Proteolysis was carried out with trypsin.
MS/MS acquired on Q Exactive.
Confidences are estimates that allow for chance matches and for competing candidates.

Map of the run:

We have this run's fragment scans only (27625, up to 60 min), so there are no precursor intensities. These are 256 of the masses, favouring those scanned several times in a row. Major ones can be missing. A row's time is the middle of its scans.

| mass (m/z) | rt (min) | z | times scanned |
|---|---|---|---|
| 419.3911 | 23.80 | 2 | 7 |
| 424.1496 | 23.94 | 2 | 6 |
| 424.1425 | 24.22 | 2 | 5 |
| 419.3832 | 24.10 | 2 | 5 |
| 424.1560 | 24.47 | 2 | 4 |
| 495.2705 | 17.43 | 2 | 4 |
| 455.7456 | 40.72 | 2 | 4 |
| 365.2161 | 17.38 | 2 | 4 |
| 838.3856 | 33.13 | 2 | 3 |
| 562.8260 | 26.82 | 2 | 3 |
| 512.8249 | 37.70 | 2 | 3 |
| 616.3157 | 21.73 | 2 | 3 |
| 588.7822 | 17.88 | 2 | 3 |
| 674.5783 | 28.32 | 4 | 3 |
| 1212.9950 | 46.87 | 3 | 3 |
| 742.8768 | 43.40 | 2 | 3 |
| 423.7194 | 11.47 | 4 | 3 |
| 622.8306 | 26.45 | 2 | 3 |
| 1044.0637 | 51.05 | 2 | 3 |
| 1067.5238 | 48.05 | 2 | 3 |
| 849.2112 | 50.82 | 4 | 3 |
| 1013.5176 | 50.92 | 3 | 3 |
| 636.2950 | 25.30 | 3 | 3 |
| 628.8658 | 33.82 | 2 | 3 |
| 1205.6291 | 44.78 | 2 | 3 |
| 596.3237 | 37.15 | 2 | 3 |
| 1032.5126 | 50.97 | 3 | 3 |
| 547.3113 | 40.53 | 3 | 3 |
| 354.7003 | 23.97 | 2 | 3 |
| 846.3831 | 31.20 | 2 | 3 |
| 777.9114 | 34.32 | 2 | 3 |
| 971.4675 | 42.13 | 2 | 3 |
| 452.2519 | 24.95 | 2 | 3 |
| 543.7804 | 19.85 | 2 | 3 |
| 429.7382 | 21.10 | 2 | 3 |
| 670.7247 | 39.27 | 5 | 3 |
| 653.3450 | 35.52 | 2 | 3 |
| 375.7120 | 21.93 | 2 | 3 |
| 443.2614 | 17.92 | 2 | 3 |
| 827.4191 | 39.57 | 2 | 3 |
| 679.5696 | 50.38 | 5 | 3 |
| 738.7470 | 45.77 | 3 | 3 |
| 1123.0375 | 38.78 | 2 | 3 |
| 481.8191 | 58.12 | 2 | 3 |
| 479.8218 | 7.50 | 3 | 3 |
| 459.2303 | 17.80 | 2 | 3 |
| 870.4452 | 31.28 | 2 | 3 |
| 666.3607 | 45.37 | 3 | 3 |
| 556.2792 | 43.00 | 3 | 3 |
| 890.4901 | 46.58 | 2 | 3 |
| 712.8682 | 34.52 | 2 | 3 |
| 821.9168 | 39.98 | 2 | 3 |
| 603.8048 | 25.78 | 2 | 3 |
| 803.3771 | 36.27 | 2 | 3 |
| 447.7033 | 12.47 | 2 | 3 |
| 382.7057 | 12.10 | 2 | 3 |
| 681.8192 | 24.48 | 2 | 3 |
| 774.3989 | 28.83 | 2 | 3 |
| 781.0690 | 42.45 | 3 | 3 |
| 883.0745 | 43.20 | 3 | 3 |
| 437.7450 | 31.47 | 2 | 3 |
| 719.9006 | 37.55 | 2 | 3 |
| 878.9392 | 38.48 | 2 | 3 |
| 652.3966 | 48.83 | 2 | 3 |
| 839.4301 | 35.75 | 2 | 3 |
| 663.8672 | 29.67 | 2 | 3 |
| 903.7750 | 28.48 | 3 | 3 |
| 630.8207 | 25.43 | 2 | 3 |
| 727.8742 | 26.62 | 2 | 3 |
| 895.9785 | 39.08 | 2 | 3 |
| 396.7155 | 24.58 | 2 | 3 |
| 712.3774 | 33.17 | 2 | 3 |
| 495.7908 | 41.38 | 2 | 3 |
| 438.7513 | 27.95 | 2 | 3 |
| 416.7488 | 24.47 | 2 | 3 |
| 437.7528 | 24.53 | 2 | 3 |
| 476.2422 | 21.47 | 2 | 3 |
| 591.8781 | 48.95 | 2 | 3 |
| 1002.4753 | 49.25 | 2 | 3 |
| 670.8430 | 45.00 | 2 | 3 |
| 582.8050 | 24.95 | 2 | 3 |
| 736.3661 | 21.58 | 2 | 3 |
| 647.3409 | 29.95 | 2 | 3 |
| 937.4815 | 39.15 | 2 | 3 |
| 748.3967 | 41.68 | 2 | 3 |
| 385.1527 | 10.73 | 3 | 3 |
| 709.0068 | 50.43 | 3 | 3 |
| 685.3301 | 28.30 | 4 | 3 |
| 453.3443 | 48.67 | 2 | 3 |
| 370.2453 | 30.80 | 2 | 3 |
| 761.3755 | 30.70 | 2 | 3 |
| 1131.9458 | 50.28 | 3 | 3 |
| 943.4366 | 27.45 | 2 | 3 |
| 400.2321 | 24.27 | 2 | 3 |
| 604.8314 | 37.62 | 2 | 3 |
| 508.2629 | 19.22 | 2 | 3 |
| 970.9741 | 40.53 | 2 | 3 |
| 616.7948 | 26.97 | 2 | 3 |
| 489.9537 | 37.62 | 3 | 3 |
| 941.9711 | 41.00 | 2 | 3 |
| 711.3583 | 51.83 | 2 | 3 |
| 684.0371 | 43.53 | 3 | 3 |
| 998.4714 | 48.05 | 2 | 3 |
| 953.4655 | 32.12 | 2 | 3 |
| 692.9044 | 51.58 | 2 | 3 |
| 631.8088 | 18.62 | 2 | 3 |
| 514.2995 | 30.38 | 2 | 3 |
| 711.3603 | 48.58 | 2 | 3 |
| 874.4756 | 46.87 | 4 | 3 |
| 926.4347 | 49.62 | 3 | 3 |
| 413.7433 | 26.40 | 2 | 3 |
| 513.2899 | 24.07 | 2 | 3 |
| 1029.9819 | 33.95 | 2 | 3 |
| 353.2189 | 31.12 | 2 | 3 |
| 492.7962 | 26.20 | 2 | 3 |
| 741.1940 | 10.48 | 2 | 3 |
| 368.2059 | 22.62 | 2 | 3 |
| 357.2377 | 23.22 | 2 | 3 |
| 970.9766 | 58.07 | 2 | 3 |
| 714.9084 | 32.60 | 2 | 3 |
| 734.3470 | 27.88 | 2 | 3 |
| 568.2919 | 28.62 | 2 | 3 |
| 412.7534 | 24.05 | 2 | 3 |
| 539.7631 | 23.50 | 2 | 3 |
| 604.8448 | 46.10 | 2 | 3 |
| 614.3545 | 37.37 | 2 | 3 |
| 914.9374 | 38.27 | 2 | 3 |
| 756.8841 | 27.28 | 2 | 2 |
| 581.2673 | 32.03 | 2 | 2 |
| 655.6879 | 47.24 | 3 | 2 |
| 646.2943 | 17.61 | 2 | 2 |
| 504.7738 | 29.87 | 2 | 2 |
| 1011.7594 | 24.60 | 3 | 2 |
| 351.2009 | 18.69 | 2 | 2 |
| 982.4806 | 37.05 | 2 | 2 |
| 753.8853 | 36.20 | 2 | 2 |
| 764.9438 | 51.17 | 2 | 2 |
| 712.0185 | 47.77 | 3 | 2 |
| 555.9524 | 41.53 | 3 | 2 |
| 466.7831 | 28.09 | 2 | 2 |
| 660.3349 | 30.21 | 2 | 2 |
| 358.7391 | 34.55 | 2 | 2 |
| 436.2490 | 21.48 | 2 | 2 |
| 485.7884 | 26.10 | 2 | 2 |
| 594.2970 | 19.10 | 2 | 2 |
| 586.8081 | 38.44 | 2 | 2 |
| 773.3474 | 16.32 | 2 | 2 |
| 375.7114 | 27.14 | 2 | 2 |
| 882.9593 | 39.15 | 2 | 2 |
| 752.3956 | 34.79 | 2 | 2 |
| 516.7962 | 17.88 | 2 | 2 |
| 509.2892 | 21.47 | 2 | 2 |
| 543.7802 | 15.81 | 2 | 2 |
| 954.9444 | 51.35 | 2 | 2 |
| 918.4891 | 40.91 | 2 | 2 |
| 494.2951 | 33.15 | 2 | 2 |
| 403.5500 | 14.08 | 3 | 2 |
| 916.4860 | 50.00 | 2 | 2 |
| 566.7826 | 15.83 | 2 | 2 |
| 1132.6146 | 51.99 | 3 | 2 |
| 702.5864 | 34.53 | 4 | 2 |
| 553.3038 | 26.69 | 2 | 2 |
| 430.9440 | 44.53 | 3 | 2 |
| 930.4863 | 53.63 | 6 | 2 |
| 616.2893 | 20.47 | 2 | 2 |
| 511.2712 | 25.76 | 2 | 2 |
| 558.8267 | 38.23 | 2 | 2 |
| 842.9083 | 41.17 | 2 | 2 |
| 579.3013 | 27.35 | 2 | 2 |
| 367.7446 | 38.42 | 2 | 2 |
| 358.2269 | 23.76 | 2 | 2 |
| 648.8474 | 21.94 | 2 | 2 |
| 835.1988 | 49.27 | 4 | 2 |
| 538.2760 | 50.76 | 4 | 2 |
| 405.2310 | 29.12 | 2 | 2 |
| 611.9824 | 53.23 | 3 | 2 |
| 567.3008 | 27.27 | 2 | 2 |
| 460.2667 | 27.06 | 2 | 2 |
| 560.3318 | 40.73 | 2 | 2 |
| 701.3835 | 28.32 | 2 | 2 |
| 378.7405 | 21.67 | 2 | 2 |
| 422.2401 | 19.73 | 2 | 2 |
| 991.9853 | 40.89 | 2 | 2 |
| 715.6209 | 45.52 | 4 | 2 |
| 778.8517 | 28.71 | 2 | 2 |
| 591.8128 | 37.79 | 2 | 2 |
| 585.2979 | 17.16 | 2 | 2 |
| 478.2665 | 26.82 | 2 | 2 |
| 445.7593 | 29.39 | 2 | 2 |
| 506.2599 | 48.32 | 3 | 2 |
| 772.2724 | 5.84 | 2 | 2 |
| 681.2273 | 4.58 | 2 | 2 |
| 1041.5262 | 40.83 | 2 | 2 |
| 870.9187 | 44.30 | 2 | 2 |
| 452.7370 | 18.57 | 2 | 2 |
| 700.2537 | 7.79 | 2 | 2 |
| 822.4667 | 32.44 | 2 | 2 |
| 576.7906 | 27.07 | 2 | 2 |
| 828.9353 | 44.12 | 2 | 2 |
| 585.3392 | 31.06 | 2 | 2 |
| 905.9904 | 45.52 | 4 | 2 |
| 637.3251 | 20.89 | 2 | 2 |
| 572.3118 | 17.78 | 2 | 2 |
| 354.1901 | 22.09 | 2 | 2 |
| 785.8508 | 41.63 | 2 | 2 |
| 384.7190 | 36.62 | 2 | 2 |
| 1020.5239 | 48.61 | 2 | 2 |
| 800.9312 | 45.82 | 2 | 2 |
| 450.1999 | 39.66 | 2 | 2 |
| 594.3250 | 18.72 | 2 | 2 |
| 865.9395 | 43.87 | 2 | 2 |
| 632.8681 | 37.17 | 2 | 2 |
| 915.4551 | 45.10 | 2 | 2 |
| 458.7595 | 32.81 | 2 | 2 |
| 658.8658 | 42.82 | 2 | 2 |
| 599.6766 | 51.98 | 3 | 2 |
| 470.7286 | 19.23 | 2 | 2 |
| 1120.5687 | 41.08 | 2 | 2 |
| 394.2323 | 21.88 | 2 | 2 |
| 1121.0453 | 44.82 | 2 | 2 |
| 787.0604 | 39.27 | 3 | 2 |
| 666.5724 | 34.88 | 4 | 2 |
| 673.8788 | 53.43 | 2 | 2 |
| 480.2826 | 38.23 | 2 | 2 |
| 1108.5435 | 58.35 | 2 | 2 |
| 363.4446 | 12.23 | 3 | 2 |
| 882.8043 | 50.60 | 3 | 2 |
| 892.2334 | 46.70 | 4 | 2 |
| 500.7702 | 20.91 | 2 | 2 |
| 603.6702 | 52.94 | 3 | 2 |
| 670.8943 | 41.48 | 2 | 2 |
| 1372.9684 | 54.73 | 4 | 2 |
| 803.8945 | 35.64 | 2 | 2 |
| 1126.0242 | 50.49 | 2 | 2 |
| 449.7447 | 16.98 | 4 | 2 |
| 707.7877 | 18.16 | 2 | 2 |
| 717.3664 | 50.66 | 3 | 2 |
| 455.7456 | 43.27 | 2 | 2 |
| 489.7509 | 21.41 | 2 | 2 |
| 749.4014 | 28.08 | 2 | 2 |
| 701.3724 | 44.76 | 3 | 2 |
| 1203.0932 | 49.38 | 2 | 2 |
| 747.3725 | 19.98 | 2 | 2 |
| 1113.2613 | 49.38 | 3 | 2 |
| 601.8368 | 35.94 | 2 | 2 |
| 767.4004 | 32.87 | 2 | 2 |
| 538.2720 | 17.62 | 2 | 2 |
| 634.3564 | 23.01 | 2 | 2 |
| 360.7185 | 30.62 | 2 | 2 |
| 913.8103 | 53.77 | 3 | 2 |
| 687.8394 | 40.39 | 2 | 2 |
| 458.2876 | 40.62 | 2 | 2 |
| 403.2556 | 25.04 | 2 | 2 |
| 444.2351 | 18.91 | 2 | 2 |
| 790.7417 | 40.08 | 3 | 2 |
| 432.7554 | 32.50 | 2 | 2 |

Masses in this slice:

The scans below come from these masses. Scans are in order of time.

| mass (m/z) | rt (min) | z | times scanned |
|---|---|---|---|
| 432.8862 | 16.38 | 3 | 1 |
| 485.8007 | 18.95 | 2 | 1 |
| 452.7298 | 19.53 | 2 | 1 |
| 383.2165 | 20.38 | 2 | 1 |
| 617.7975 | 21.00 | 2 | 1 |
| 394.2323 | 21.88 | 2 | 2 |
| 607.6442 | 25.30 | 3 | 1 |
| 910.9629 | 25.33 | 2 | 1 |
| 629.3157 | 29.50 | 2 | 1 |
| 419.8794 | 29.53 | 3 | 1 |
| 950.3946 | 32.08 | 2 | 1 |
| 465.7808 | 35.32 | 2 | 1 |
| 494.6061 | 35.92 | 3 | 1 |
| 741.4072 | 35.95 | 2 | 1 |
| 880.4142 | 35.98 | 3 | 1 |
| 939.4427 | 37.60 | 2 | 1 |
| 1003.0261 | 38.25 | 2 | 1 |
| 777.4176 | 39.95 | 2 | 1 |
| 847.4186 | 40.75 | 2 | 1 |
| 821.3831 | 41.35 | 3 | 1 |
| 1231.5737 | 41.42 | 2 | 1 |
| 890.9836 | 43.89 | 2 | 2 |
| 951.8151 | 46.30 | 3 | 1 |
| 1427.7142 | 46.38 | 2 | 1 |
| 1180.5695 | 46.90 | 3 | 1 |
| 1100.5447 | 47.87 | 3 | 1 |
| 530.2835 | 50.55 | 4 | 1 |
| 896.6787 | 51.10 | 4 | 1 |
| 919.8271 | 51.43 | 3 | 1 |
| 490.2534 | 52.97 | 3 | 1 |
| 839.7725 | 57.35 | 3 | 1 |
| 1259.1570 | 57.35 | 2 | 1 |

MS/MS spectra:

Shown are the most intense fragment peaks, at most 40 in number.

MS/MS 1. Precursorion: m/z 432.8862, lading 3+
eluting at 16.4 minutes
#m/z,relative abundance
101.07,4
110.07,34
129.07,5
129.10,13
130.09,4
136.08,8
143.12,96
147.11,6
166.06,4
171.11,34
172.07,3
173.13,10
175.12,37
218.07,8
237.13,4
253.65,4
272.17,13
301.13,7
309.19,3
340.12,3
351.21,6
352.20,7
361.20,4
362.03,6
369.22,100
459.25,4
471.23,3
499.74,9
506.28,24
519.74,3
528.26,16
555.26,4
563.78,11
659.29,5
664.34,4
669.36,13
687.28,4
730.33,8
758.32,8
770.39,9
Possible peptides:
1. AVAGGGNTYHPPR (99%)
Peak identities: 101.07 = AG-CO internal; 110.07 = immonium H; 129.07 = AG internal; 136.08 = immonium Y; 143.12 = a2; 171.11 = b2; 172.07 = GN internal; 175.12 = y1; 253.65 = y4²⁺; 272.17 = y2; 301.13 = YH internal; 351.21 = y3-H2O; 352.20 = y3-NH3; 369.22 = y3; 471.23 = y8²⁺; 499.74 = y9²⁺; 506.28 = y4; 519.74 = y10-NH3²⁺; 528.26 = y10²⁺; 555.26 = y11-NH3²⁺; 563.78 = y11²⁺; 669.36 = y5; 770.39 = y6

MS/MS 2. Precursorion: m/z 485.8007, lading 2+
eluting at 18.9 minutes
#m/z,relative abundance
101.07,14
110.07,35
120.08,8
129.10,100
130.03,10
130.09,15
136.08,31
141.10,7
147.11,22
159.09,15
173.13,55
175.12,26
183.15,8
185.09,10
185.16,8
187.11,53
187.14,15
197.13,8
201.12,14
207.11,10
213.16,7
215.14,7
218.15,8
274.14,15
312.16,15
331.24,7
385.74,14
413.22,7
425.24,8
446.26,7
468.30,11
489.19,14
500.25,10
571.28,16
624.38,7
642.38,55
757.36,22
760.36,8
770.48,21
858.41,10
Possible peptides:
1. TVKPVDLAK (99%)
Peak identities: 129.10 = y1-H2O; 130.09 = y1-NH3; 147.11 = y1; 173.13 = a2; 201.12 = b2; 218.15 = y2; 312.16 = PVD internal; 331.24 = y3; 385.74 = y7²⁺; 425.24 = PVDL internal; 446.26 = y4; 624.38 = y6-H2O; 642.38 = y6; 770.48 = y7

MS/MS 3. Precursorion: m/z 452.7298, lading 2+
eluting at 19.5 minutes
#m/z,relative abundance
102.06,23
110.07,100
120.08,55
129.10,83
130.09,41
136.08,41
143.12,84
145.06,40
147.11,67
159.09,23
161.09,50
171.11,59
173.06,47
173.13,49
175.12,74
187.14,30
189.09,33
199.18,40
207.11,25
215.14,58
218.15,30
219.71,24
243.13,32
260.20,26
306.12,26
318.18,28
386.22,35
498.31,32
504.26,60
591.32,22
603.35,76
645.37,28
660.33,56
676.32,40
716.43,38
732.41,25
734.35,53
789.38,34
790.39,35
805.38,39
Possible peptides:
1. VATEWGNK (99%)
Peak identities: 102.06 = immonium E; 129.10 = y1-H2O; 130.09 = y1-NH3; 143.12 = a2; 147.11 = y1; 159.09 = immonium W; 171.11 = b2; 318.18 = y3; 504.26 = y4; 734.35 = y6; 805.38 = y7

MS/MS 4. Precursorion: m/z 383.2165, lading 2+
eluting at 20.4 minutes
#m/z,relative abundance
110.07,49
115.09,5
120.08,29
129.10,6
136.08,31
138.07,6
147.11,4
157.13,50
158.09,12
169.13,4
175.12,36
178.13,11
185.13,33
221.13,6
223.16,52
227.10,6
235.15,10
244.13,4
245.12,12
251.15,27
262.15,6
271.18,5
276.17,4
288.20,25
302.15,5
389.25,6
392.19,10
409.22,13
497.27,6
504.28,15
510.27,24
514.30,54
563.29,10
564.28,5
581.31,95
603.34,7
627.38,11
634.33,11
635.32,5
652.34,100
Possible peptides:
1. IAATFSR (99%)
Peak identities: 120.08 = immonium F; 157.13 = a2; 158.09 = y1-NH3; 175.12 = y1; 185.13 = b2; 244.13 = AAT internal; 245.12 = y2-NH3; 262.15 = y2; 392.19 = y3-NH3; 409.22 = y3; 504.28 = b5; 510.27 = y4; 563.29 = y5-H2O; 581.31 = y5; 634.33 = y6-H2O; 652.34 = y6

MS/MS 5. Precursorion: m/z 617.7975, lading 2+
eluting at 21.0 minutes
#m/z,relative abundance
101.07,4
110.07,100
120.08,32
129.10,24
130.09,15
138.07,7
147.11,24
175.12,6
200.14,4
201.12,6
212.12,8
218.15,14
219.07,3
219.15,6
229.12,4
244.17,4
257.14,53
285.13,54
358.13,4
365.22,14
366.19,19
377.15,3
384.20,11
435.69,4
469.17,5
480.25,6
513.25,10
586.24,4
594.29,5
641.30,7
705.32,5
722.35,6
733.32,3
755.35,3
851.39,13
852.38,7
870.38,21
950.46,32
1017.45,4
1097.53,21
Possible peptides:
1. HFVEQNDFAK (99%)
Peak identities: 101.07 = immonium Q; 110.07 = immonium H; 120.08 = immonium F; 129.10 = y1-H2O; 130.09 = y1-NH3; 147.11 = y1; 200.14 = y2-H2O; 201.12 = y2-NH3; 218.15 = y2; 229.12 = VE internal; 257.14 = a2; 285.13 = b2; 365.22 = y3; 366.19 = b3-H2O; 384.20 = b3; 435.69 = b7²⁺; 480.25 = y4; 513.25 = b4; 594.29 = y5; 641.30 = b5; 705.32 = y6-NH3; 722.35 = y6; 755.35 = b6; 851.39 = y7; 870.38 = b7; 950.46 = y8; 1097.53 = y9

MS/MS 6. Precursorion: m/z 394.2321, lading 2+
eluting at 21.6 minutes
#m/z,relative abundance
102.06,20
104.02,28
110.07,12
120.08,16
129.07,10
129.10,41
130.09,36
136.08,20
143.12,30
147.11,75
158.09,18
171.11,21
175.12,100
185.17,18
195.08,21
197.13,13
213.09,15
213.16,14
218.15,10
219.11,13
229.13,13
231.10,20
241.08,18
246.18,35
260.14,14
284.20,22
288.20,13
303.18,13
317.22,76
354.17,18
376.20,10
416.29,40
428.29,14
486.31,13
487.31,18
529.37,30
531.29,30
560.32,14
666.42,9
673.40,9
Possible peptides:
1. EELVAVK (98%)
Peak identities: 102.06 = a1; 129.10 = y1-H2O; 130.09 = y1-NH3; 147.11 = y1; 231.10 = a2; 241.08 = b2-H2O; 246.18 = y2; 284.20 = LVA internal; 317.22 = y3; 354.17 = b3-H2O; 416.29 = y4; 529.37 = y5

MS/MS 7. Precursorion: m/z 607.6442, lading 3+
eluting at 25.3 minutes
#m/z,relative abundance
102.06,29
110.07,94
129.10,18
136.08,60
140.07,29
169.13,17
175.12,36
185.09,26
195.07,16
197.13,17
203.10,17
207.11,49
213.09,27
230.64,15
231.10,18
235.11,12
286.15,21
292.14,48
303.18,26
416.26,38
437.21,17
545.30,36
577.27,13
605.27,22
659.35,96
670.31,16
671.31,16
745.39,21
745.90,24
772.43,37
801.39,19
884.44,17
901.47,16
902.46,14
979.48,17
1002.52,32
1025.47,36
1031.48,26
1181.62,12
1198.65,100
Possible peptides:
1. ETTPGHPVTELNEIQR (99%)
Peak identities: 102.06 = a1; 110.07 = immonium H; 169.13 = PV-CO internal; 175.12 = y1; 197.13 = PV internal; 203.10 = a2; 213.09 = b2-H2O; 231.10 = b2; 286.15 = y2-NH3; 292.14 = PGH internal; 303.18 = y2; 416.26 = y3; 545.30 = y4; 605.27 = b6-H2O; 659.35 = y5; 745.39 = y13²⁺; 745.90 = y13²⁺ M+1; 772.43 = y6; 801.39 = b8-H2O; 901.47 = y7; 1002.52 = y8; 1031.48 = b10-H2O; 1181.62 = y10-NH3; 1198.65 = y10

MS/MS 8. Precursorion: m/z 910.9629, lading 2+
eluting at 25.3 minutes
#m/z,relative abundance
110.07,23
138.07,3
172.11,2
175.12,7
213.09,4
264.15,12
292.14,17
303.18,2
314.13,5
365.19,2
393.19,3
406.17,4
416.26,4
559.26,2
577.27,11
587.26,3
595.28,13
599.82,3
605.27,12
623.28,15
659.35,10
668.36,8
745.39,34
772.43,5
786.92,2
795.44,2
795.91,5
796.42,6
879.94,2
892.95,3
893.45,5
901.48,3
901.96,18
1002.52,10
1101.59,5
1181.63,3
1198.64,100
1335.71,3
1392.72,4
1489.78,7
Same neutral mass as scan 7, in a different charge state and at about the same time. Shared peaks include that scan's y2, y3, y5, y6, y7, y8, y10 and y13²⁺.
Possible peptides:
1. ETTPGHPVTELNEIQR (99%)
Peak identities: 110.07 = immonium H; 175.12 = y1; 213.09 = b2-H2O; 292.14 = PGH internal; 303.18 = y2; 314.13 = b3-H2O; 393.19 = TPGH internal; 416.26 = y3; 595.28 = a6; 599.82 = y10²⁺; 605.27 = b6-H2O; 623.28 = b6; 659.35 = y5; 668.36 = y11²⁺; 745.39 = y13²⁺; 772.43 = y6; 786.92 = y14-H2O²⁺; 795.91 = y14²⁺; 796.42 = y14²⁺ M+1; 901.48 = y7; 901.96 = p-H2O²⁺; 1002.52 = y8; 1101.59 = y9; 1181.63 = y10-NH3; 1198.64 = y10; 1335.71 = y11; 1392.72 = y12; 1489.78 = y13

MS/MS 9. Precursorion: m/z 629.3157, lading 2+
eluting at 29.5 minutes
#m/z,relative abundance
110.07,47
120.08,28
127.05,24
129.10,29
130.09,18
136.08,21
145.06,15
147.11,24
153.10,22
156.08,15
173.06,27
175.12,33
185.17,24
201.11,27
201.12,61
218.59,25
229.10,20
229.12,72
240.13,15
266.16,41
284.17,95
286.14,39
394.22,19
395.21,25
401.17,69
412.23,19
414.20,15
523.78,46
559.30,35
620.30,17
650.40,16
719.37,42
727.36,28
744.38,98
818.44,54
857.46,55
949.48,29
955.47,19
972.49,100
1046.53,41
Possible peptides:
1. GDIDLNAFQHK (98%)
Peak identities: 110.07 = immonium H; 120.08 = immonium F; 129.10 = y1-H2O; 130.09 = y1-NH3; 145.06 = a2; 147.11 = y1; 173.06 = b2; 266.16 = y2-H2O; 284.17 = y2; 286.14 = b3; 394.22 = y3-H2O; 395.21 = y3-NH3; 401.17 = b4; 412.23 = y3; 414.20 = DLNA internal; 559.30 = y4; 620.30 = p-H2O²⁺; 727.36 = y6-NH3; 744.38 = y6; 857.46 = y7; 955.47 = y8-NH3; 972.49 = y8

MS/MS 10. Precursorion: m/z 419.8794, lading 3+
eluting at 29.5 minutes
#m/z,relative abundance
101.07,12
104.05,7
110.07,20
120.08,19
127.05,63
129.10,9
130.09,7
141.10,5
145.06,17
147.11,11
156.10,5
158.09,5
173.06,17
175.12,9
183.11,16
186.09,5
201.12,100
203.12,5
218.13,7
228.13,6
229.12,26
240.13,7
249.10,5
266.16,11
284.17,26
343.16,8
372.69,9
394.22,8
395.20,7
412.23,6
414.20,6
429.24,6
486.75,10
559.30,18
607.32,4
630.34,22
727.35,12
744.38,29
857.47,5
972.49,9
The same neutral mass as scan 9, in a different charge state and at about the same time. Recurring here: that scan's b2, y1, y2, y3, y4, y6, y7 and y8.
Possible peptides:
1. GDIDLNAFQHK (98%)
Peak identities: 101.07 = immonium Q; 110.07 = immonium H; 120.08 = immonium F; 129.10 = y1-H2O; 130.09 = y1-NH3; 145.06 = a2; 147.11 = y1; 158.09 = NA-CO internal; 173.06 = b2; 186.09 = NA internal; 201.12 = DI-CO internal; 228.13 = LN internal; 229.12 = DI internal; 266.16 = y2-H2O; 284.17 = y2; 343.16 = DLN internal; 372.69 = y6²⁺; 394.22 = y3-H2O; 395.20 = y3-NH3; 412.23 = y3; 414.20 = DLNA internal; 429.24 = y7²⁺; 486.75 = y8²⁺; 559.30 = y4; 630.34 = y5; 727.35 = y6-NH3; 744.38 = y6; 857.47 = y7; 972.49 = y8

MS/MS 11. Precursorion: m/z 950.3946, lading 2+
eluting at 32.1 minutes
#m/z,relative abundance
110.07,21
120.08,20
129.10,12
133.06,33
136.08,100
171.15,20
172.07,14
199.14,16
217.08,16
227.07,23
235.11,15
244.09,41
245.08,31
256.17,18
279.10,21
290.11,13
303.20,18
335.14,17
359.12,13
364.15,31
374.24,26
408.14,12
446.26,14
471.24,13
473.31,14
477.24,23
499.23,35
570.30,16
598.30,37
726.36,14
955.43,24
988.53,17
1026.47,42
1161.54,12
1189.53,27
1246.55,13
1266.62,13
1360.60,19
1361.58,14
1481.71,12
Possible peptides:
1. FDVHVGANDAYGNYDEN (99%)
Peak identities: 110.07 = immonium H; 120.08 = immonium F; 133.06 = y1; 136.08 = immonium Y; 172.07 = GN internal; 235.11 = a2; 244.09 = y2-H2O; 245.08 = y2-NH3; 279.10 = YD internal; 335.14 = YGN internal; 359.12 = y3-H2O; 408.14 = YDE internal; 471.24 = a4; 499.23 = b4; 570.30 = a5; 598.30 = b5; 726.36 = b7; 955.43 = b9; 1026.47 = b10; 1161.54 = a11; 1189.53 = b11; 1246.55 = b12; 1360.60 = b13

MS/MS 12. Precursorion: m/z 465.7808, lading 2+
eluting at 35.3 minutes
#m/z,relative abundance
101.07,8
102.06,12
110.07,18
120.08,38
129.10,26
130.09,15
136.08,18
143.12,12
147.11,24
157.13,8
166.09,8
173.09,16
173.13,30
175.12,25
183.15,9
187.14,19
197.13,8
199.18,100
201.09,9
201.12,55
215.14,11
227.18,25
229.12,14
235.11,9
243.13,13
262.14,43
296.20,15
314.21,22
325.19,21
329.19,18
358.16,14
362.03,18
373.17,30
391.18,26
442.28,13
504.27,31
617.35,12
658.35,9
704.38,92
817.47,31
Possible peptides:
1. ILSLLEDK (99%)
Peak identities: 102.06 = immonium E; 129.10 = y1-H2O; 130.09 = y1-NH3; 147.11 = y1; 173.13 = LS-CO internal; 199.18 = a2; 201.12 = LS internal; 215.14 = LE-CO internal; 227.18 = b2; 243.13 = LE internal; 262.14 = y2; 296.20 = b3-H2O; 314.21 = b3; 358.16 = LED internal; 373.17 = y3-H2O; 391.18 = y3; 504.27 = y4; 617.35 = y5; 704.38 = y6; 817.47 = y7

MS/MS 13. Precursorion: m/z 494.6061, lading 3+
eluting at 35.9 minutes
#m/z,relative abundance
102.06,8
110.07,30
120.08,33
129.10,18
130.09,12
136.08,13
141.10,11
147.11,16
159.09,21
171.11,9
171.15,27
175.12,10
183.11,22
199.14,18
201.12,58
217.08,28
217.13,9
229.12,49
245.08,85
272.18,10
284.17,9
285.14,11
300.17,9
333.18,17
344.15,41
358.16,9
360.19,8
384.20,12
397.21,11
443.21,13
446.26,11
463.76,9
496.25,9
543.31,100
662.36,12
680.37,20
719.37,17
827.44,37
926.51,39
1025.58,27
Possible peptides:
1. IDEVVVFHPLGEK (99%)
Peak identities: 102.06 = immonium E; 110.07 = immonium H; 120.08 = immonium F; 129.10 = y1-H2O; 130.09 = y1-NH3; 147.11 = y1; 171.11 = LG internal; 171.15 = VV-CO internal; 199.14 = VV internal; 201.12 = a2; 217.08 = DE-CO internal; 229.12 = b2; 245.08 = DE internal; 285.14 = FH internal; 333.18 = y3; 344.15 = DEV internal; 358.16 = b3; 384.20 = VFH internal; 397.21 = PLGE internal; 443.21 = DEVV internal; 446.26 = y4; 463.76 = y8²⁺; 543.31 = y5; 662.36 = y6-H2O; 680.37 = y6; 827.44 = y7; 926.51 = y8; 1025.58 = y9

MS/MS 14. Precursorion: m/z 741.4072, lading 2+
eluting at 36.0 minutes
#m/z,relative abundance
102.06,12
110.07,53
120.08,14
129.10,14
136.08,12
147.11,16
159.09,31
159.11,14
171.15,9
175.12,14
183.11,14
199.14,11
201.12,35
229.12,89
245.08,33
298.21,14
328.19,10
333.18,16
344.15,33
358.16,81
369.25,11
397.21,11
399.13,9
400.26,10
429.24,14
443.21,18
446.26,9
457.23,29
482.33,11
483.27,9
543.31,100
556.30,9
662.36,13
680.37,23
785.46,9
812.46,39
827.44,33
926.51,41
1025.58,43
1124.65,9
The same neutral mass as scan 13, in a different charge state and at about the same time. Shared peaks include scan 13's y1, y3, y4, y5, y6, y7, y8 and y9.
Possible peptides:
1. IDEVVVFHPLGEK (99%)
Peak identities: 102.06 = immonium E; 110.07 = immonium H; 120.08 = immonium F; 129.10 = y1-H2O; 147.11 = y1; 171.15 = VV-CO internal; 199.14 = VV internal; 201.12 = a2; 229.12 = b2; 245.08 = DE internal; 298.21 = VVV internal; 328.19 = EVV internal; 333.18 = y3; 344.15 = DEV internal; 358.16 = b3; 397.21 = PLGE internal; 429.24 = y4-NH3; 443.21 = DEVV internal; 446.26 = y4; 457.23 = b4; 483.27 = VVFH internal; 543.31 = y5; 556.30 = b5; 662.36 = y6-H2O; 680.37 = y6; 827.44 = y7; 926.51 = y8; 1025.58 = y9; 1124.65 = y10

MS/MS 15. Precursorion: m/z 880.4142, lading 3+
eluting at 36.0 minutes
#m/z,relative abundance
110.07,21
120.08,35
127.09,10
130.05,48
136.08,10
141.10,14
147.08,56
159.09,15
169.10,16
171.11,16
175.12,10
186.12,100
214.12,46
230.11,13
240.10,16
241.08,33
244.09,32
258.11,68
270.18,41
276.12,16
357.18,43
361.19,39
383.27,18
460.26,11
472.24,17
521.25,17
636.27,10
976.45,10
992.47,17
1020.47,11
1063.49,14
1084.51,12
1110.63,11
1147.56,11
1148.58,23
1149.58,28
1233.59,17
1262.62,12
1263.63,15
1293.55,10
Possible peptides:
1. NVFVYTHDSIGLGEDGPTHQPVEQ (99%)
Peak identities: 110.07 = immonium H; 120.08 = immonium F; 130.05 = y1-NH3; 136.08 = immonium Y; 147.08 = y1; 171.11 = IG internal; 186.12 = a2; 214.12 = b2; 258.11 = y2-H2O; 276.12 = y2; 357.18 = y3-H2O; 361.19 = b3; 460.26 = b4; 472.24 = y4; 976.45 = b8; 992.47 = y9; 1020.47 = b19²⁺; 1063.49 = b9; 1084.51 = b20²⁺; 1233.59 = b11; 1293.55 = y12

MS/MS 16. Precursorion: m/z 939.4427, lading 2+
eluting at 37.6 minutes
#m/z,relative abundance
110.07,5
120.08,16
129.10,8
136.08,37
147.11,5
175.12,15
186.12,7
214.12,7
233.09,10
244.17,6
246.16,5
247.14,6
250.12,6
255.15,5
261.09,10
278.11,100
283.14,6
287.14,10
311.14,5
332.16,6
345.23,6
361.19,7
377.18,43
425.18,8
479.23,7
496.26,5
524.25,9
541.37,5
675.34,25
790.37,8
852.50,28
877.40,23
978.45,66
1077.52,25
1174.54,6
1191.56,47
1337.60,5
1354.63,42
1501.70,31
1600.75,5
Possible peptides:
1. YNVFYNVTSDSNEVAR (99%)
Peak identities: 120.08 = immonium F; 136.08 = immonium Y; 175.12 = y1; 186.12 = NV-CO internal; 214.12 = NV internal; 246.16 = y2; 247.14 = VF internal; 250.12 = a2; 261.09 = b2-NH3; 278.11 = b2; 283.14 = FY-CO internal; 311.14 = FY internal; 345.23 = y3; 361.19 = NVF internal; 377.18 = b3; 425.18 = FYN internal; 496.26 = a4; 524.25 = b4; 675.34 = y6; 790.37 = y7; 877.40 = y8; 978.45 = y9; 1077.52 = y10; 1174.54 = y11-NH3; 1191.56 = y11; 1337.60 = y12-NH3; 1354.63 = y12; 1501.70 = y13; 1600.75 = y14

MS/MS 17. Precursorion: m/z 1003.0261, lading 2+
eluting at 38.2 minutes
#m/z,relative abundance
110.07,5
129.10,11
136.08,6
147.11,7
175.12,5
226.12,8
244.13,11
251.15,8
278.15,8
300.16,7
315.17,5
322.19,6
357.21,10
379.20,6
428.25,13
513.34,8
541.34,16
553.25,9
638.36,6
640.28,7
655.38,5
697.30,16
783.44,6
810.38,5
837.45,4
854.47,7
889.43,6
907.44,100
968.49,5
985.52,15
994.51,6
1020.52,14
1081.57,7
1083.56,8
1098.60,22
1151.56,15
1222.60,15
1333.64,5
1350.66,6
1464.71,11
Possible peptides:
1. KDLALNQAMIPLGSC[+71.0371]TMK (90%)
Peak identities: 129.10 = y1-H2O; 147.11 = y1; 226.12 = b2-H2O; 244.13 = b2; 278.15 = y2; 300.16 = DLA internal; 357.21 = b3; 379.20 = y3; 428.25 = b4; 513.34 = a5; 541.34 = b5; 553.25 = y4; 638.36 = b6-NH3; 640.28 = y5; 655.38 = b6; 697.30 = y6; 783.44 = b7; 810.38 = y7; 837.45 = b8-NH3; 854.47 = b8; 889.43 = y8-H2O; 907.44 = y8; 968.49 = b9-NH3; 985.52 = b9; 994.51 = p-NH3²⁺; 1020.52 = y9; 1081.57 = b10-NH3; 1098.60 = b10; 1151.56 = y10; 1222.60 = y11; 1333.64 = y12-NH3; 1350.66 = y12; 1464.71 = y13

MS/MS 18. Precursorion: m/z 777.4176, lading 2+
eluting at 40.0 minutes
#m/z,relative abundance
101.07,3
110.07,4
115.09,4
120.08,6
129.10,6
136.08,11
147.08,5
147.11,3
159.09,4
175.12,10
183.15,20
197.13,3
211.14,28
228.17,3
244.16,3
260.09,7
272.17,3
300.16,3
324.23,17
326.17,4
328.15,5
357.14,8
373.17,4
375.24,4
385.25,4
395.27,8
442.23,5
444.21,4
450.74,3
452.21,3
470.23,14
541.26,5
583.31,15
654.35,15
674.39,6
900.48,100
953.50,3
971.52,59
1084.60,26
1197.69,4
Possible peptides:
1. SGDPLLAPEAVESIR (99%)
Peak identities: 175.12 = y1; 183.15 = PL-CO internal; 211.14 = PL internal; 260.09 = b3; 300.16 = EAV internal; 324.23 = PLL internal; 326.17 = DPL internal; 357.14 = b4; 375.24 = y3; 395.27 = PLLA internal; 442.23 = y8-NH3²⁺; 450.74 = y8²⁺; 452.21 = b5-H2O; 470.23 = b5; 583.31 = b6; 654.35 = b7; 674.39 = y6; 900.48 = y8; 953.50 = y9-H2O; 971.52 = y9; 1084.60 = y10; 1197.69 = y11

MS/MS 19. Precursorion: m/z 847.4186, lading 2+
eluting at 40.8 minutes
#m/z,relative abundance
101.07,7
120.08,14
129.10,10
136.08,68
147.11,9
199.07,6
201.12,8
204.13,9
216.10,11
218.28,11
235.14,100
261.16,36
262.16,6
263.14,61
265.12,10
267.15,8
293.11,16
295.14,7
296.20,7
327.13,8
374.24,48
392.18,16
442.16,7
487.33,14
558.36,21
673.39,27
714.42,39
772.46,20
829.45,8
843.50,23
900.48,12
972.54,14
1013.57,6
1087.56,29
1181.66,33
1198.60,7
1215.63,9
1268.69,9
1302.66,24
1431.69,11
Possible peptides:
1. VYESQDEAVDAILGGK (99%)
Peak identities: 101.07 = immonium Q; 129.10 = y1-H2O; 136.08 = immonium Y; 147.11 = y1; 204.13 = y2; 216.10 = SQ internal; 235.14 = a2; 261.16 = y3; 263.14 = b2; 265.12 = YE-CO internal; 293.11 = YE internal; 374.24 = y4; 392.18 = b3; 487.33 = y5; 558.36 = y6; 673.39 = y7; 772.46 = y8; 843.50 = y9; 972.54 = y10; 1087.56 = y11; 1198.60 = y12-NH3; 1215.63 = y12; 1302.66 = y13; 1431.69 = y14

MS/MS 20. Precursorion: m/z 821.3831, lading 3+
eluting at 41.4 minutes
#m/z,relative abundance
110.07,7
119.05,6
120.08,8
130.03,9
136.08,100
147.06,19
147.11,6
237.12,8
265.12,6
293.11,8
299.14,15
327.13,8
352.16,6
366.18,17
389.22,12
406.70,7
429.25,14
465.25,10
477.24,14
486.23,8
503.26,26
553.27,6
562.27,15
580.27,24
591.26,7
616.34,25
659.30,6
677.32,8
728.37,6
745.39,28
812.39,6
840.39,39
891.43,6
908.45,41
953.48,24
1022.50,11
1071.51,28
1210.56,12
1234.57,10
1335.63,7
Possible peptides:
1. EVHVDPYLC[+71.0371]TYYYEINNQK (99%)
Peak identities: 110.07 = immonium H; 136.08 = immonium Y; 147.11 = y1; 237.12 = TY-CO internal; 265.12 = TY internal; 293.11 = YE internal; 299.14 = YY-CO internal; 327.13 = YY internal; 352.16 = HVD internal; 366.18 = b3; 389.22 = y3; 465.25 = b4; 477.24 = b8²⁺; 486.23 = y4-NH3; 503.26 = y4; 562.27 = b5-H2O; 580.27 = b5; 616.34 = y5; 677.32 = b6; 745.39 = y6; 812.39 = a7; 840.39 = b7; 891.43 = y7-NH3; 908.45 = y7; 953.48 = b8; 1071.51 = y8; 1210.56 = b10-H2O; 1234.57 = y9; 1335.63 = y10

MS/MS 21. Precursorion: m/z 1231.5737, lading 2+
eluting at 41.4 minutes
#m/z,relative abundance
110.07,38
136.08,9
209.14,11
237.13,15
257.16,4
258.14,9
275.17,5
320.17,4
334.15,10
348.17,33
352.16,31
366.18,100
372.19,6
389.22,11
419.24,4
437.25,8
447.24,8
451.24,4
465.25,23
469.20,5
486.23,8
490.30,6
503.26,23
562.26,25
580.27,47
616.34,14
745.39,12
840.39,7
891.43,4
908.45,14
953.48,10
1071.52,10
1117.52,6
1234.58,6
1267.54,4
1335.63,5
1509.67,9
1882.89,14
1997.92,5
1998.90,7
Same neutral mass as scan 20, at another charge and at about the same time. The peaks in common include that scan's y3, y4, y5, y6, y7, y8, y9 and y10.
Possible peptides:
1. EVHVDPYLC[+71.0371]TYYYEINNQK (99%)
Peak identities: 110.07 = immonium H; 136.08 = immonium Y; 209.14 = VH-CO internal; 237.13 = VH internal; 257.16 = y2-H2O; 258.14 = y2-NH3; 275.17 = y2; 348.17 = b3-H2O; 352.16 = HVD internal; 366.18 = b3; 372.19 = y3-NH3; 389.22 = y3; 437.25 = a4; 447.24 = b4-H2O; 465.25 = b4; 486.23 = y4-NH3; 503.26 = y4; 562.26 = b5-H2O; 580.27 = b5; 616.34 = y5; 745.39 = y6; 840.39 = b7; 891.43 = y7-NH3; 908.45 = y7; 953.48 = b8; 1071.52 = y8; 1117.52 = y17²⁺; 1234.58 = y9; 1335.63 = y10; 1509.67 = y11; 1882.89 = y14; 1997.92 = y15

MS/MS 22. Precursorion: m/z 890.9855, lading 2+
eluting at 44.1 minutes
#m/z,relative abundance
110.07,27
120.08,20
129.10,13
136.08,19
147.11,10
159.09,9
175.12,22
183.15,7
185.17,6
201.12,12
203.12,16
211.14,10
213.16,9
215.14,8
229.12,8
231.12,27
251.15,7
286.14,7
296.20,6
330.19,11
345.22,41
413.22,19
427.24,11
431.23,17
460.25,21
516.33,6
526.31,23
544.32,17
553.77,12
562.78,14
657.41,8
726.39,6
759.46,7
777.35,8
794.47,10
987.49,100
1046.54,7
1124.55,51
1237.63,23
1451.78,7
Possible peptides:
1. MVVTLIHPIAMDDGLR (90%)
Peak identities: 110.07 = immonium H; 175.12 = y1; 183.15 = PI-CO internal; 201.12 = VT internal; 203.12 = a2; 211.14 = PI internal; 215.14 = TL internal; 231.12 = b2; 251.15 = IH internal; 286.14 = DGL internal; 330.19 = b3; 345.22 = y3; 413.22 = b4-H2O; 431.23 = b4; 460.25 = y4; 516.33 = a5; 526.31 = b5-H2O; 544.32 = b5; 553.77 = y10-H2O²⁺; 562.78 = y10²⁺; 657.41 = b6; 726.39 = y13²⁺; 794.47 = b7; 987.49 = y9; 1124.55 = y10; 1237.63 = y11; 1451.78 = y13

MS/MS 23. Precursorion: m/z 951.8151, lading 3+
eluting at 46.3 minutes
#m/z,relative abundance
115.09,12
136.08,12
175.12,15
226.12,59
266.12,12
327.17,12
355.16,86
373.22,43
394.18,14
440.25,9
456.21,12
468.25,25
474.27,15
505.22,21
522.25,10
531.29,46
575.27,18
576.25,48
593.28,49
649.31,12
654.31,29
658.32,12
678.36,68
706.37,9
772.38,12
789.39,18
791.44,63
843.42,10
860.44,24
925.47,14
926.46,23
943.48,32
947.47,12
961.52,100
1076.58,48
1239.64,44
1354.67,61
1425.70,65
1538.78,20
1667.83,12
Possible peptides:
1. QHQQAPVATPQELADYDGIIFGTPTR (99%)
Peak identities: 136.08 = immonium Y; 175.12 = y1; 226.12 = PQ internal; 266.12 = b2; 327.17 = TPQ internal; 355.16 = PQE internal; 373.22 = y3; 394.18 = b3; 456.21 = TPQE internal; 468.25 = PQEL internal; 474.27 = y4; 505.22 = b4-NH3; 522.25 = b4; 531.29 = y5; 575.27 = b5-H2O; 576.25 = b5-NH3; 593.28 = b5; 649.31 = b12-H2O²⁺; 654.31 = PQELAD internal; 678.36 = y6; 772.38 = b7-NH3; 789.39 = b7; 791.44 = y7; 843.42 = b8-NH3; 860.44 = b8; 943.48 = b9-H2O; 1076.58 = y10; 1239.64 = y11; 1354.67 = y12; 1425.70 = y13; 1538.78 = y14; 1667.83 = y15

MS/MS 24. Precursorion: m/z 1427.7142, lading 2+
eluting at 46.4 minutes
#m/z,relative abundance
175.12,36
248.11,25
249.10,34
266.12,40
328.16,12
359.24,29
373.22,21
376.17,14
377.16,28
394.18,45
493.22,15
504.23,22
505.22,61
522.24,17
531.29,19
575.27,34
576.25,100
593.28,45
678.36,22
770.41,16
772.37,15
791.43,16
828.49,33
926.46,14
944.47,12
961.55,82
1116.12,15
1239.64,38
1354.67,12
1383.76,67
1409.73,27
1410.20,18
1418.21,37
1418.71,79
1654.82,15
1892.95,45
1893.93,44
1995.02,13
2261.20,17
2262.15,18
Possible peptides:
1. QHQQAPVATPQELADYDGIIFGTPTR at M+1 (80%)
2. QHQQAPVATPQ[+0.9840]ELADYDGIIFGTPTR (15%)
Peak identities for the first candidate: 175.12 = y1; 248.11 = b2-H2O; 249.10 = b2-NH3; 266.12 = b2; 328.16 = QQA internal; 373.22 = y3; 376.17 = b3-H2O; 377.16 = b3-NH3; 394.18 = b3; 504.23 = b4-H2O; 505.22 = b4-NH3; 522.24 = b4; 531.29 = y5; 575.27 = b5-H2O; 576.25 = b5-NH3; 593.28 = b5; 678.36 = y6; 772.37 = b7-NH3; 791.43 = y7; 944.47 = b9-NH3; 961.55 = y9; 1239.64 = y11; 1354.67 = y12; 1418.21 = p-H2O²⁺; 1418.71 = p-NH3²⁺; 1892.95 = y17

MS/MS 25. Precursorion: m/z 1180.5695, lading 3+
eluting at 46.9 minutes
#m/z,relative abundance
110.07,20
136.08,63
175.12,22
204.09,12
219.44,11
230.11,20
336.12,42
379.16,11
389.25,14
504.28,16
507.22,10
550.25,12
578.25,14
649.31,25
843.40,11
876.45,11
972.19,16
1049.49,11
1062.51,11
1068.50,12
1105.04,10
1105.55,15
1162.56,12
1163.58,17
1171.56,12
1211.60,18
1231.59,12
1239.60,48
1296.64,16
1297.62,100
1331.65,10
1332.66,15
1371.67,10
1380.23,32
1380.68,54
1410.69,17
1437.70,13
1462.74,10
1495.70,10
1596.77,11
Possible peptides:
1. DGYLTDNPAIGPDLAQHYWLPGNSVSHDDTLR at M+2 (80%)
2. DGYLTDN[+0.9840]PAIGPDLAQHYWLPGNSVSHDDTLR at M+1 (5%)
Peak identities for the first candidate: 110.07 = immonium H; 136.08 = immonium Y; 175.12 = y1; 336.12 = b3; 389.25 = y3; 504.28 = y4; 550.25 = b5; 649.31 = y12²⁺; 843.40 = y7; 1105.04 = y19²⁺; 1162.56 = y20²⁺; 1239.60 = y22²⁺; 1297.62 = y12; 1331.65 = y24²⁺; 1371.67 = y25-NH3²⁺; 1410.69 = y13; 1495.70 = b15-H2O; 1596.77 = y14

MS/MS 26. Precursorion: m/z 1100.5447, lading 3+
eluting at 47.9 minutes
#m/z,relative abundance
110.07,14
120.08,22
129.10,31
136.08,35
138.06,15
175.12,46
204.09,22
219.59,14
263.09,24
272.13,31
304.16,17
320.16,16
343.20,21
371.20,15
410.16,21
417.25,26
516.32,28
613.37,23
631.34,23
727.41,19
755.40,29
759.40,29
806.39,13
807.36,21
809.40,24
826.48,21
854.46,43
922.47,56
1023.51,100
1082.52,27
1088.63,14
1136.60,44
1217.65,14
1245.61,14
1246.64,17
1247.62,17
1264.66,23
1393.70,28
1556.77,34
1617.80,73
Possible peptides:
1. VDGVYSADPVKNPDATLYEQLTYQDVLER at M+1 (99%)
Peak identities: 136.08 = immonium Y; 175.12 = y1; 272.13 = b3; 304.16 = y2; 320.16 = GVY internal; 343.20 = a4; 371.20 = b4; 417.25 = y3; 516.32 = y4; 631.34 = y5; 759.40 = y6; 806.39 = b16-H2O²⁺; 922.47 = y7; 1023.51 = y8; 1136.60 = y9; 1245.61 = b12; 1246.64 = y21²⁺; 1247.62 = y10-NH3; 1264.66 = y10; 1393.70 = y11; 1556.77 = y12

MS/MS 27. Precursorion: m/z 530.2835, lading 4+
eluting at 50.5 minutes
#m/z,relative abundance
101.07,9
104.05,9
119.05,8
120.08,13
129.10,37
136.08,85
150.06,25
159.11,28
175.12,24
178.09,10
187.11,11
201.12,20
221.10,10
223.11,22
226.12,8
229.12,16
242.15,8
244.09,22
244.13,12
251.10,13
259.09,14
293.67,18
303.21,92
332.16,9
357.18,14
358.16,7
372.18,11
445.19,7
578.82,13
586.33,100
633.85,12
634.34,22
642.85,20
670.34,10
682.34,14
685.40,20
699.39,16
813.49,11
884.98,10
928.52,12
Possible peptides:
1. YSVEELIQDLDKVPADKR (99%)
Peak identities: 101.07 = immonium Q; 136.08 = immonium Y; 159.11 = SV-CO internal; 175.12 = y1; 187.11 = SV internal; 201.12 = VE-CO internal; 223.11 = a2; 229.12 = VE internal; 242.15 = IQ internal; 244.09 = QD internal; 244.13 = DK internal; 251.10 = b2; 259.09 = EE internal; 293.67 = y5²⁺; 303.21 = y2; 332.16 = b3-H2O; 357.18 = IQD internal; 358.16 = VEE internal; 372.18 = EEL internal; 445.19 = SVEE internal; 578.82 = y10²⁺; 586.33 = y5; 633.85 = y11-H2O²⁺; 634.34 = y11-NH3²⁺; 642.85 = y11²⁺; 685.40 = y6; 699.39 = y12²⁺; 813.49 = y7; 884.98 = y15²⁺; 928.52 = y8

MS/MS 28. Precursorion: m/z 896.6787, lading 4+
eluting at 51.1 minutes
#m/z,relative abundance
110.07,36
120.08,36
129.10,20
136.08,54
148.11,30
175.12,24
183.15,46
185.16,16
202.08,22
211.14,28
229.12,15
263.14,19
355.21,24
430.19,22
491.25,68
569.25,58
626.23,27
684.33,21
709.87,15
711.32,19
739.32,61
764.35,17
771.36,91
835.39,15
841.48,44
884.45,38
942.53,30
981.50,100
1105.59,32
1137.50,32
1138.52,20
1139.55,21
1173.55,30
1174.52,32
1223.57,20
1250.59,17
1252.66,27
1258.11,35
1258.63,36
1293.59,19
Possible peptides:
1. C[+71.0371]QDAHLPVSDIYAEYVHFADVSAPLSAEEHAK (90%)
Peak identities: 110.07 = immonium H; 120.08 = immonium F; 129.10 = y1-H2O; 136.08 = immonium Y; 183.15 = LP-CO internal; 211.14 = LP internal; 229.12 = DI internal; 263.14 = YV internal; 355.21 = y3; 491.25 = y9²⁺; 569.25 = b10²⁺; 626.23 = b5; 684.33 = y6; 711.32 = a6; 739.32 = b6; 771.36 = y7; 884.45 = y8; 981.50 = y9; 1137.50 = b10; 1139.55 = y11; 1173.55 = b20²⁺; 1250.59 = b11; 1293.59 = b23-NH3²⁺

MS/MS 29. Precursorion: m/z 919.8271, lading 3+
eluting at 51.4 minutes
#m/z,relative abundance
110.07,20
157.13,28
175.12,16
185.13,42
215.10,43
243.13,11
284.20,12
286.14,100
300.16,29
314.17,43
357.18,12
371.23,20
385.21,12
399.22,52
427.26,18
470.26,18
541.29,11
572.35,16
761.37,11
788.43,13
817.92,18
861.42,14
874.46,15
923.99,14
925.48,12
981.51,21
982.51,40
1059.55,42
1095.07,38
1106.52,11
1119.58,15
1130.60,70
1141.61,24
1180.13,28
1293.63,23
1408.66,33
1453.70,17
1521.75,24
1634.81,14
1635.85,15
Possible peptides:
1. VDALVAAGVDVLLIDSSHGHSEGVLQR (99%)
Peak identities: 110.07 = immonium H; 157.13 = AL-CO internal; 175.12 = y1; 185.13 = AL internal; 215.10 = b2; 284.20 = ALV internal; 286.14 = b3; 300.16 = DAL internal; 314.17 = VDV internal; 399.22 = b4; 427.26 = VDVL internal; 572.35 = y5; 761.37 = y14²⁺; 788.43 = y7; 817.92 = y15²⁺; 874.46 = y16²⁺; 923.99 = y17²⁺; 925.48 = y8; 981.51 = y18²⁺; 982.51 = y9; 1059.55 = y20²⁺; 1095.07 = y21²⁺; 1130.60 = y22²⁺; 1180.13 = y23²⁺; 1293.63 = y12; 1408.66 = y13; 1521.75 = y14; 1634.81 = y15

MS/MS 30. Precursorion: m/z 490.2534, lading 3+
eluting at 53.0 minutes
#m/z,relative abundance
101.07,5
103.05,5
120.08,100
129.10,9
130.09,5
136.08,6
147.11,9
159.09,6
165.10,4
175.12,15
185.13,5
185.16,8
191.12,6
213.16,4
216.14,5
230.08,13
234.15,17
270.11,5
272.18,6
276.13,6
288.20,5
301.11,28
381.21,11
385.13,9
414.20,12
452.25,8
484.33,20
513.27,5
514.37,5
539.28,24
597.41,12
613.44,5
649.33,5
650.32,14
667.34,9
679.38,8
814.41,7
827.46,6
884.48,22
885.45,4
Possible peptides:
1. NDALVAAFQSAFSK (99%)
Peak identities: 101.07 = immonium Q; 120.08 = immonium F; 129.10 = y1-H2O; 130.09 = y1-NH3; 147.11 = y1; 185.13 = AL internal; 185.16 = LV-CO internal; 213.16 = LV internal; 216.14 = y2-H2O; 230.08 = b2; 234.15 = y2; 276.13 = FQ internal; 301.11 = b3; 381.21 = y3; 414.20 = b4; 452.25 = y4; 513.27 = b5; 539.28 = y5; 649.33 = y6-H2O; 650.32 = y6-NH3; 667.34 = y6; 814.41 = y7; 885.45 = y8

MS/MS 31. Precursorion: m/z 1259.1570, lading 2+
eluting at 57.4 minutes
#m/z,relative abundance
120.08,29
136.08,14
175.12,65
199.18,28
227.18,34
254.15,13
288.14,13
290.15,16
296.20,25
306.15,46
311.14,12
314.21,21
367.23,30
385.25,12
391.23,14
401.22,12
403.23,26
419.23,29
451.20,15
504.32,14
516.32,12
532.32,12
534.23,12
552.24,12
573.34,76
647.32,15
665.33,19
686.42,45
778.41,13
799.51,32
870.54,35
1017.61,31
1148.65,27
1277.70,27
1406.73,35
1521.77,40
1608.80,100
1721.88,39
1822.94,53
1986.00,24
Possible peptides:
1. LLSAFYTLSDEEMFALLGLLDR (99%)
Peak identities: 120.08 = immonium F; 136.08 = immonium Y; 175.12 = y1; 199.18 = a2; 227.18 = b2; 288.14 = SAF-H2O internal; 290.15 = y2; 296.20 = b3-H2O; 306.15 = SAF internal; 311.14 = FY internal; 314.21 = b3; 367.23 = b4-H2O; 385.25 = b4; 403.23 = y3; 419.23 = LSAF internal; 504.32 = a5; 516.32 = y4; 532.32 = b5; 573.34 = y5; 686.42 = y6; 778.41 = b7-H2O; 799.51 = y7; 870.54 = y8; 1017.61 = y9; 1148.65 = y10; 1277.70 = y11; 1406.73 = y12; 1521.77 = y13; 1608.80 = y14; 1721.88 = y15; 1822.94 = y16; 1986.00 = y17

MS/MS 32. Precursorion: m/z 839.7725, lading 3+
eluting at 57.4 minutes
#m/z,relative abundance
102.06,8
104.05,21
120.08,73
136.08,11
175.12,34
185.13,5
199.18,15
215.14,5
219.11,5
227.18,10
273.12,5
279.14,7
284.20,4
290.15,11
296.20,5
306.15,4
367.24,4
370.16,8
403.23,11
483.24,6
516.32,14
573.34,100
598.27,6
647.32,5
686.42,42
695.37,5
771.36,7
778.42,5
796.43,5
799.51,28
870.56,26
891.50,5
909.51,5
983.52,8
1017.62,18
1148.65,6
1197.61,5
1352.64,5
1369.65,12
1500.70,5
The same neutral mass as scan 31, in a different charge state and at about the same time. The peaks in common include that scan's y3, y4, y5, y6, y7, y8, y9 and y10.
Possible peptides:
1. LLSAFYTLSDEEMFALLGLLDR (99%)
Peak identities: 102.06 = immonium E; 104.05 = immonium M; 120.08 = immonium F; 136.08 = immonium Y; 175.12 = y1; 185.13 = AL internal; 199.18 = a2; 215.14 = TL internal; 219.11 = AF internal; 227.18 = b2; 273.12 = y2-NH3; 284.20 = LLG internal; 290.15 = y2; 296.20 = b3-H2O; 306.15 = SAF internal; 367.24 = b4-H2O; 403.23 = y3; 516.32 = y4; 573.34 = y5; 686.42 = y6; 695.37 = b6; 778.42 = b7-H2O; 796.43 = b7; 799.51 = y7; 870.56 = y8; 891.50 = b8-H2O; 909.51 = b8; 1017.62 = y9; 1148.65 = y10; 1369.65 = b12; 1500.70 = b13

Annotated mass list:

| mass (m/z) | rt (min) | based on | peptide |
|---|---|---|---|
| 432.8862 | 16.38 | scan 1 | AVAGGGNTYHPPR |
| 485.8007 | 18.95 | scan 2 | TVKPVDLAK |
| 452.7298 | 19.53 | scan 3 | VATEWGNK |
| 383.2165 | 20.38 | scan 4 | IAATFSR |
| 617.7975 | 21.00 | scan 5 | HFVEQNDFAK |
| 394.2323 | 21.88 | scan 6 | EELVAVK |
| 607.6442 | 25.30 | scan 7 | ETTPGHPVTELNEIQR |
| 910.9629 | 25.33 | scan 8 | ETTPGHPVTELNEIQR |
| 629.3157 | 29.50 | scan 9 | GDIDLNAFQHK |
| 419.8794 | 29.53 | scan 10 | GDIDLNAFQHK |
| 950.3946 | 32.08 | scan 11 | FDVHVGANDAYGNYDEN |
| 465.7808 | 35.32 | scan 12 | ILSLLEDK |
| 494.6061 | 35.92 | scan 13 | IDEVVVFHPLGEK |
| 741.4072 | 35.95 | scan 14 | IDEVVVFHPLGEK |
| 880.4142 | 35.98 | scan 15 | NVFVYTHDSIGLGEDGPTHQPVEQ |
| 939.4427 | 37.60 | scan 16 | YNVFYNVTSDSNEVAR |
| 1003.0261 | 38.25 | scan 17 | KDLALNQAMIPLGSC[+71.0371]TMK |
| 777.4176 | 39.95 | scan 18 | SGDPLLAPEAVESIR |
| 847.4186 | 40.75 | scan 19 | VYESQDEAVDAILGGK |
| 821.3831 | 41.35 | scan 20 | EVHVDPYLC[+71.0371]TYYYEINNQK |
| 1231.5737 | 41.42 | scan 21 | EVHVDPYLC[+71.0371]TYYYEINNQK |
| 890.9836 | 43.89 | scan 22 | MVVTLIHPIAMDDGLR |
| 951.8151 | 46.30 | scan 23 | QHQQAPVATPQELADYDGIIFGTPTR |
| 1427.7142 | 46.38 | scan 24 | QHQQAPVATPQELADYDGIIFGTPTR at M+1 (uncertain) |
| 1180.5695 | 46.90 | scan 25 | DGYLTDNPAIGPDLAQHYWLPGNSVSHDDTLR at M+2 (uncertain) |
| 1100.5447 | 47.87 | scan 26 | VDGVYSADPVKNPDATLYEQLTYQDVLER at M+1 |
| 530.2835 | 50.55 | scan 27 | YSVEELIQDLDKVPADKR |
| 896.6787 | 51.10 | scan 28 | C[+71.0371]QDAHLPVSDIYAEYVHFADVSAPLSAEEHAK |
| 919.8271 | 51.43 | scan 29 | VDALVAAGVDVLLIDSSHGHSEGVLQR |
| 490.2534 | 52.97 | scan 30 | NDALVAAFQSAFSK |
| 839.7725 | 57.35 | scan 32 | LLSAFYTLSDEEMFALLGLLDR |
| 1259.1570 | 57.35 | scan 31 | LLSAFYTLSDEEMFALLGLLDR |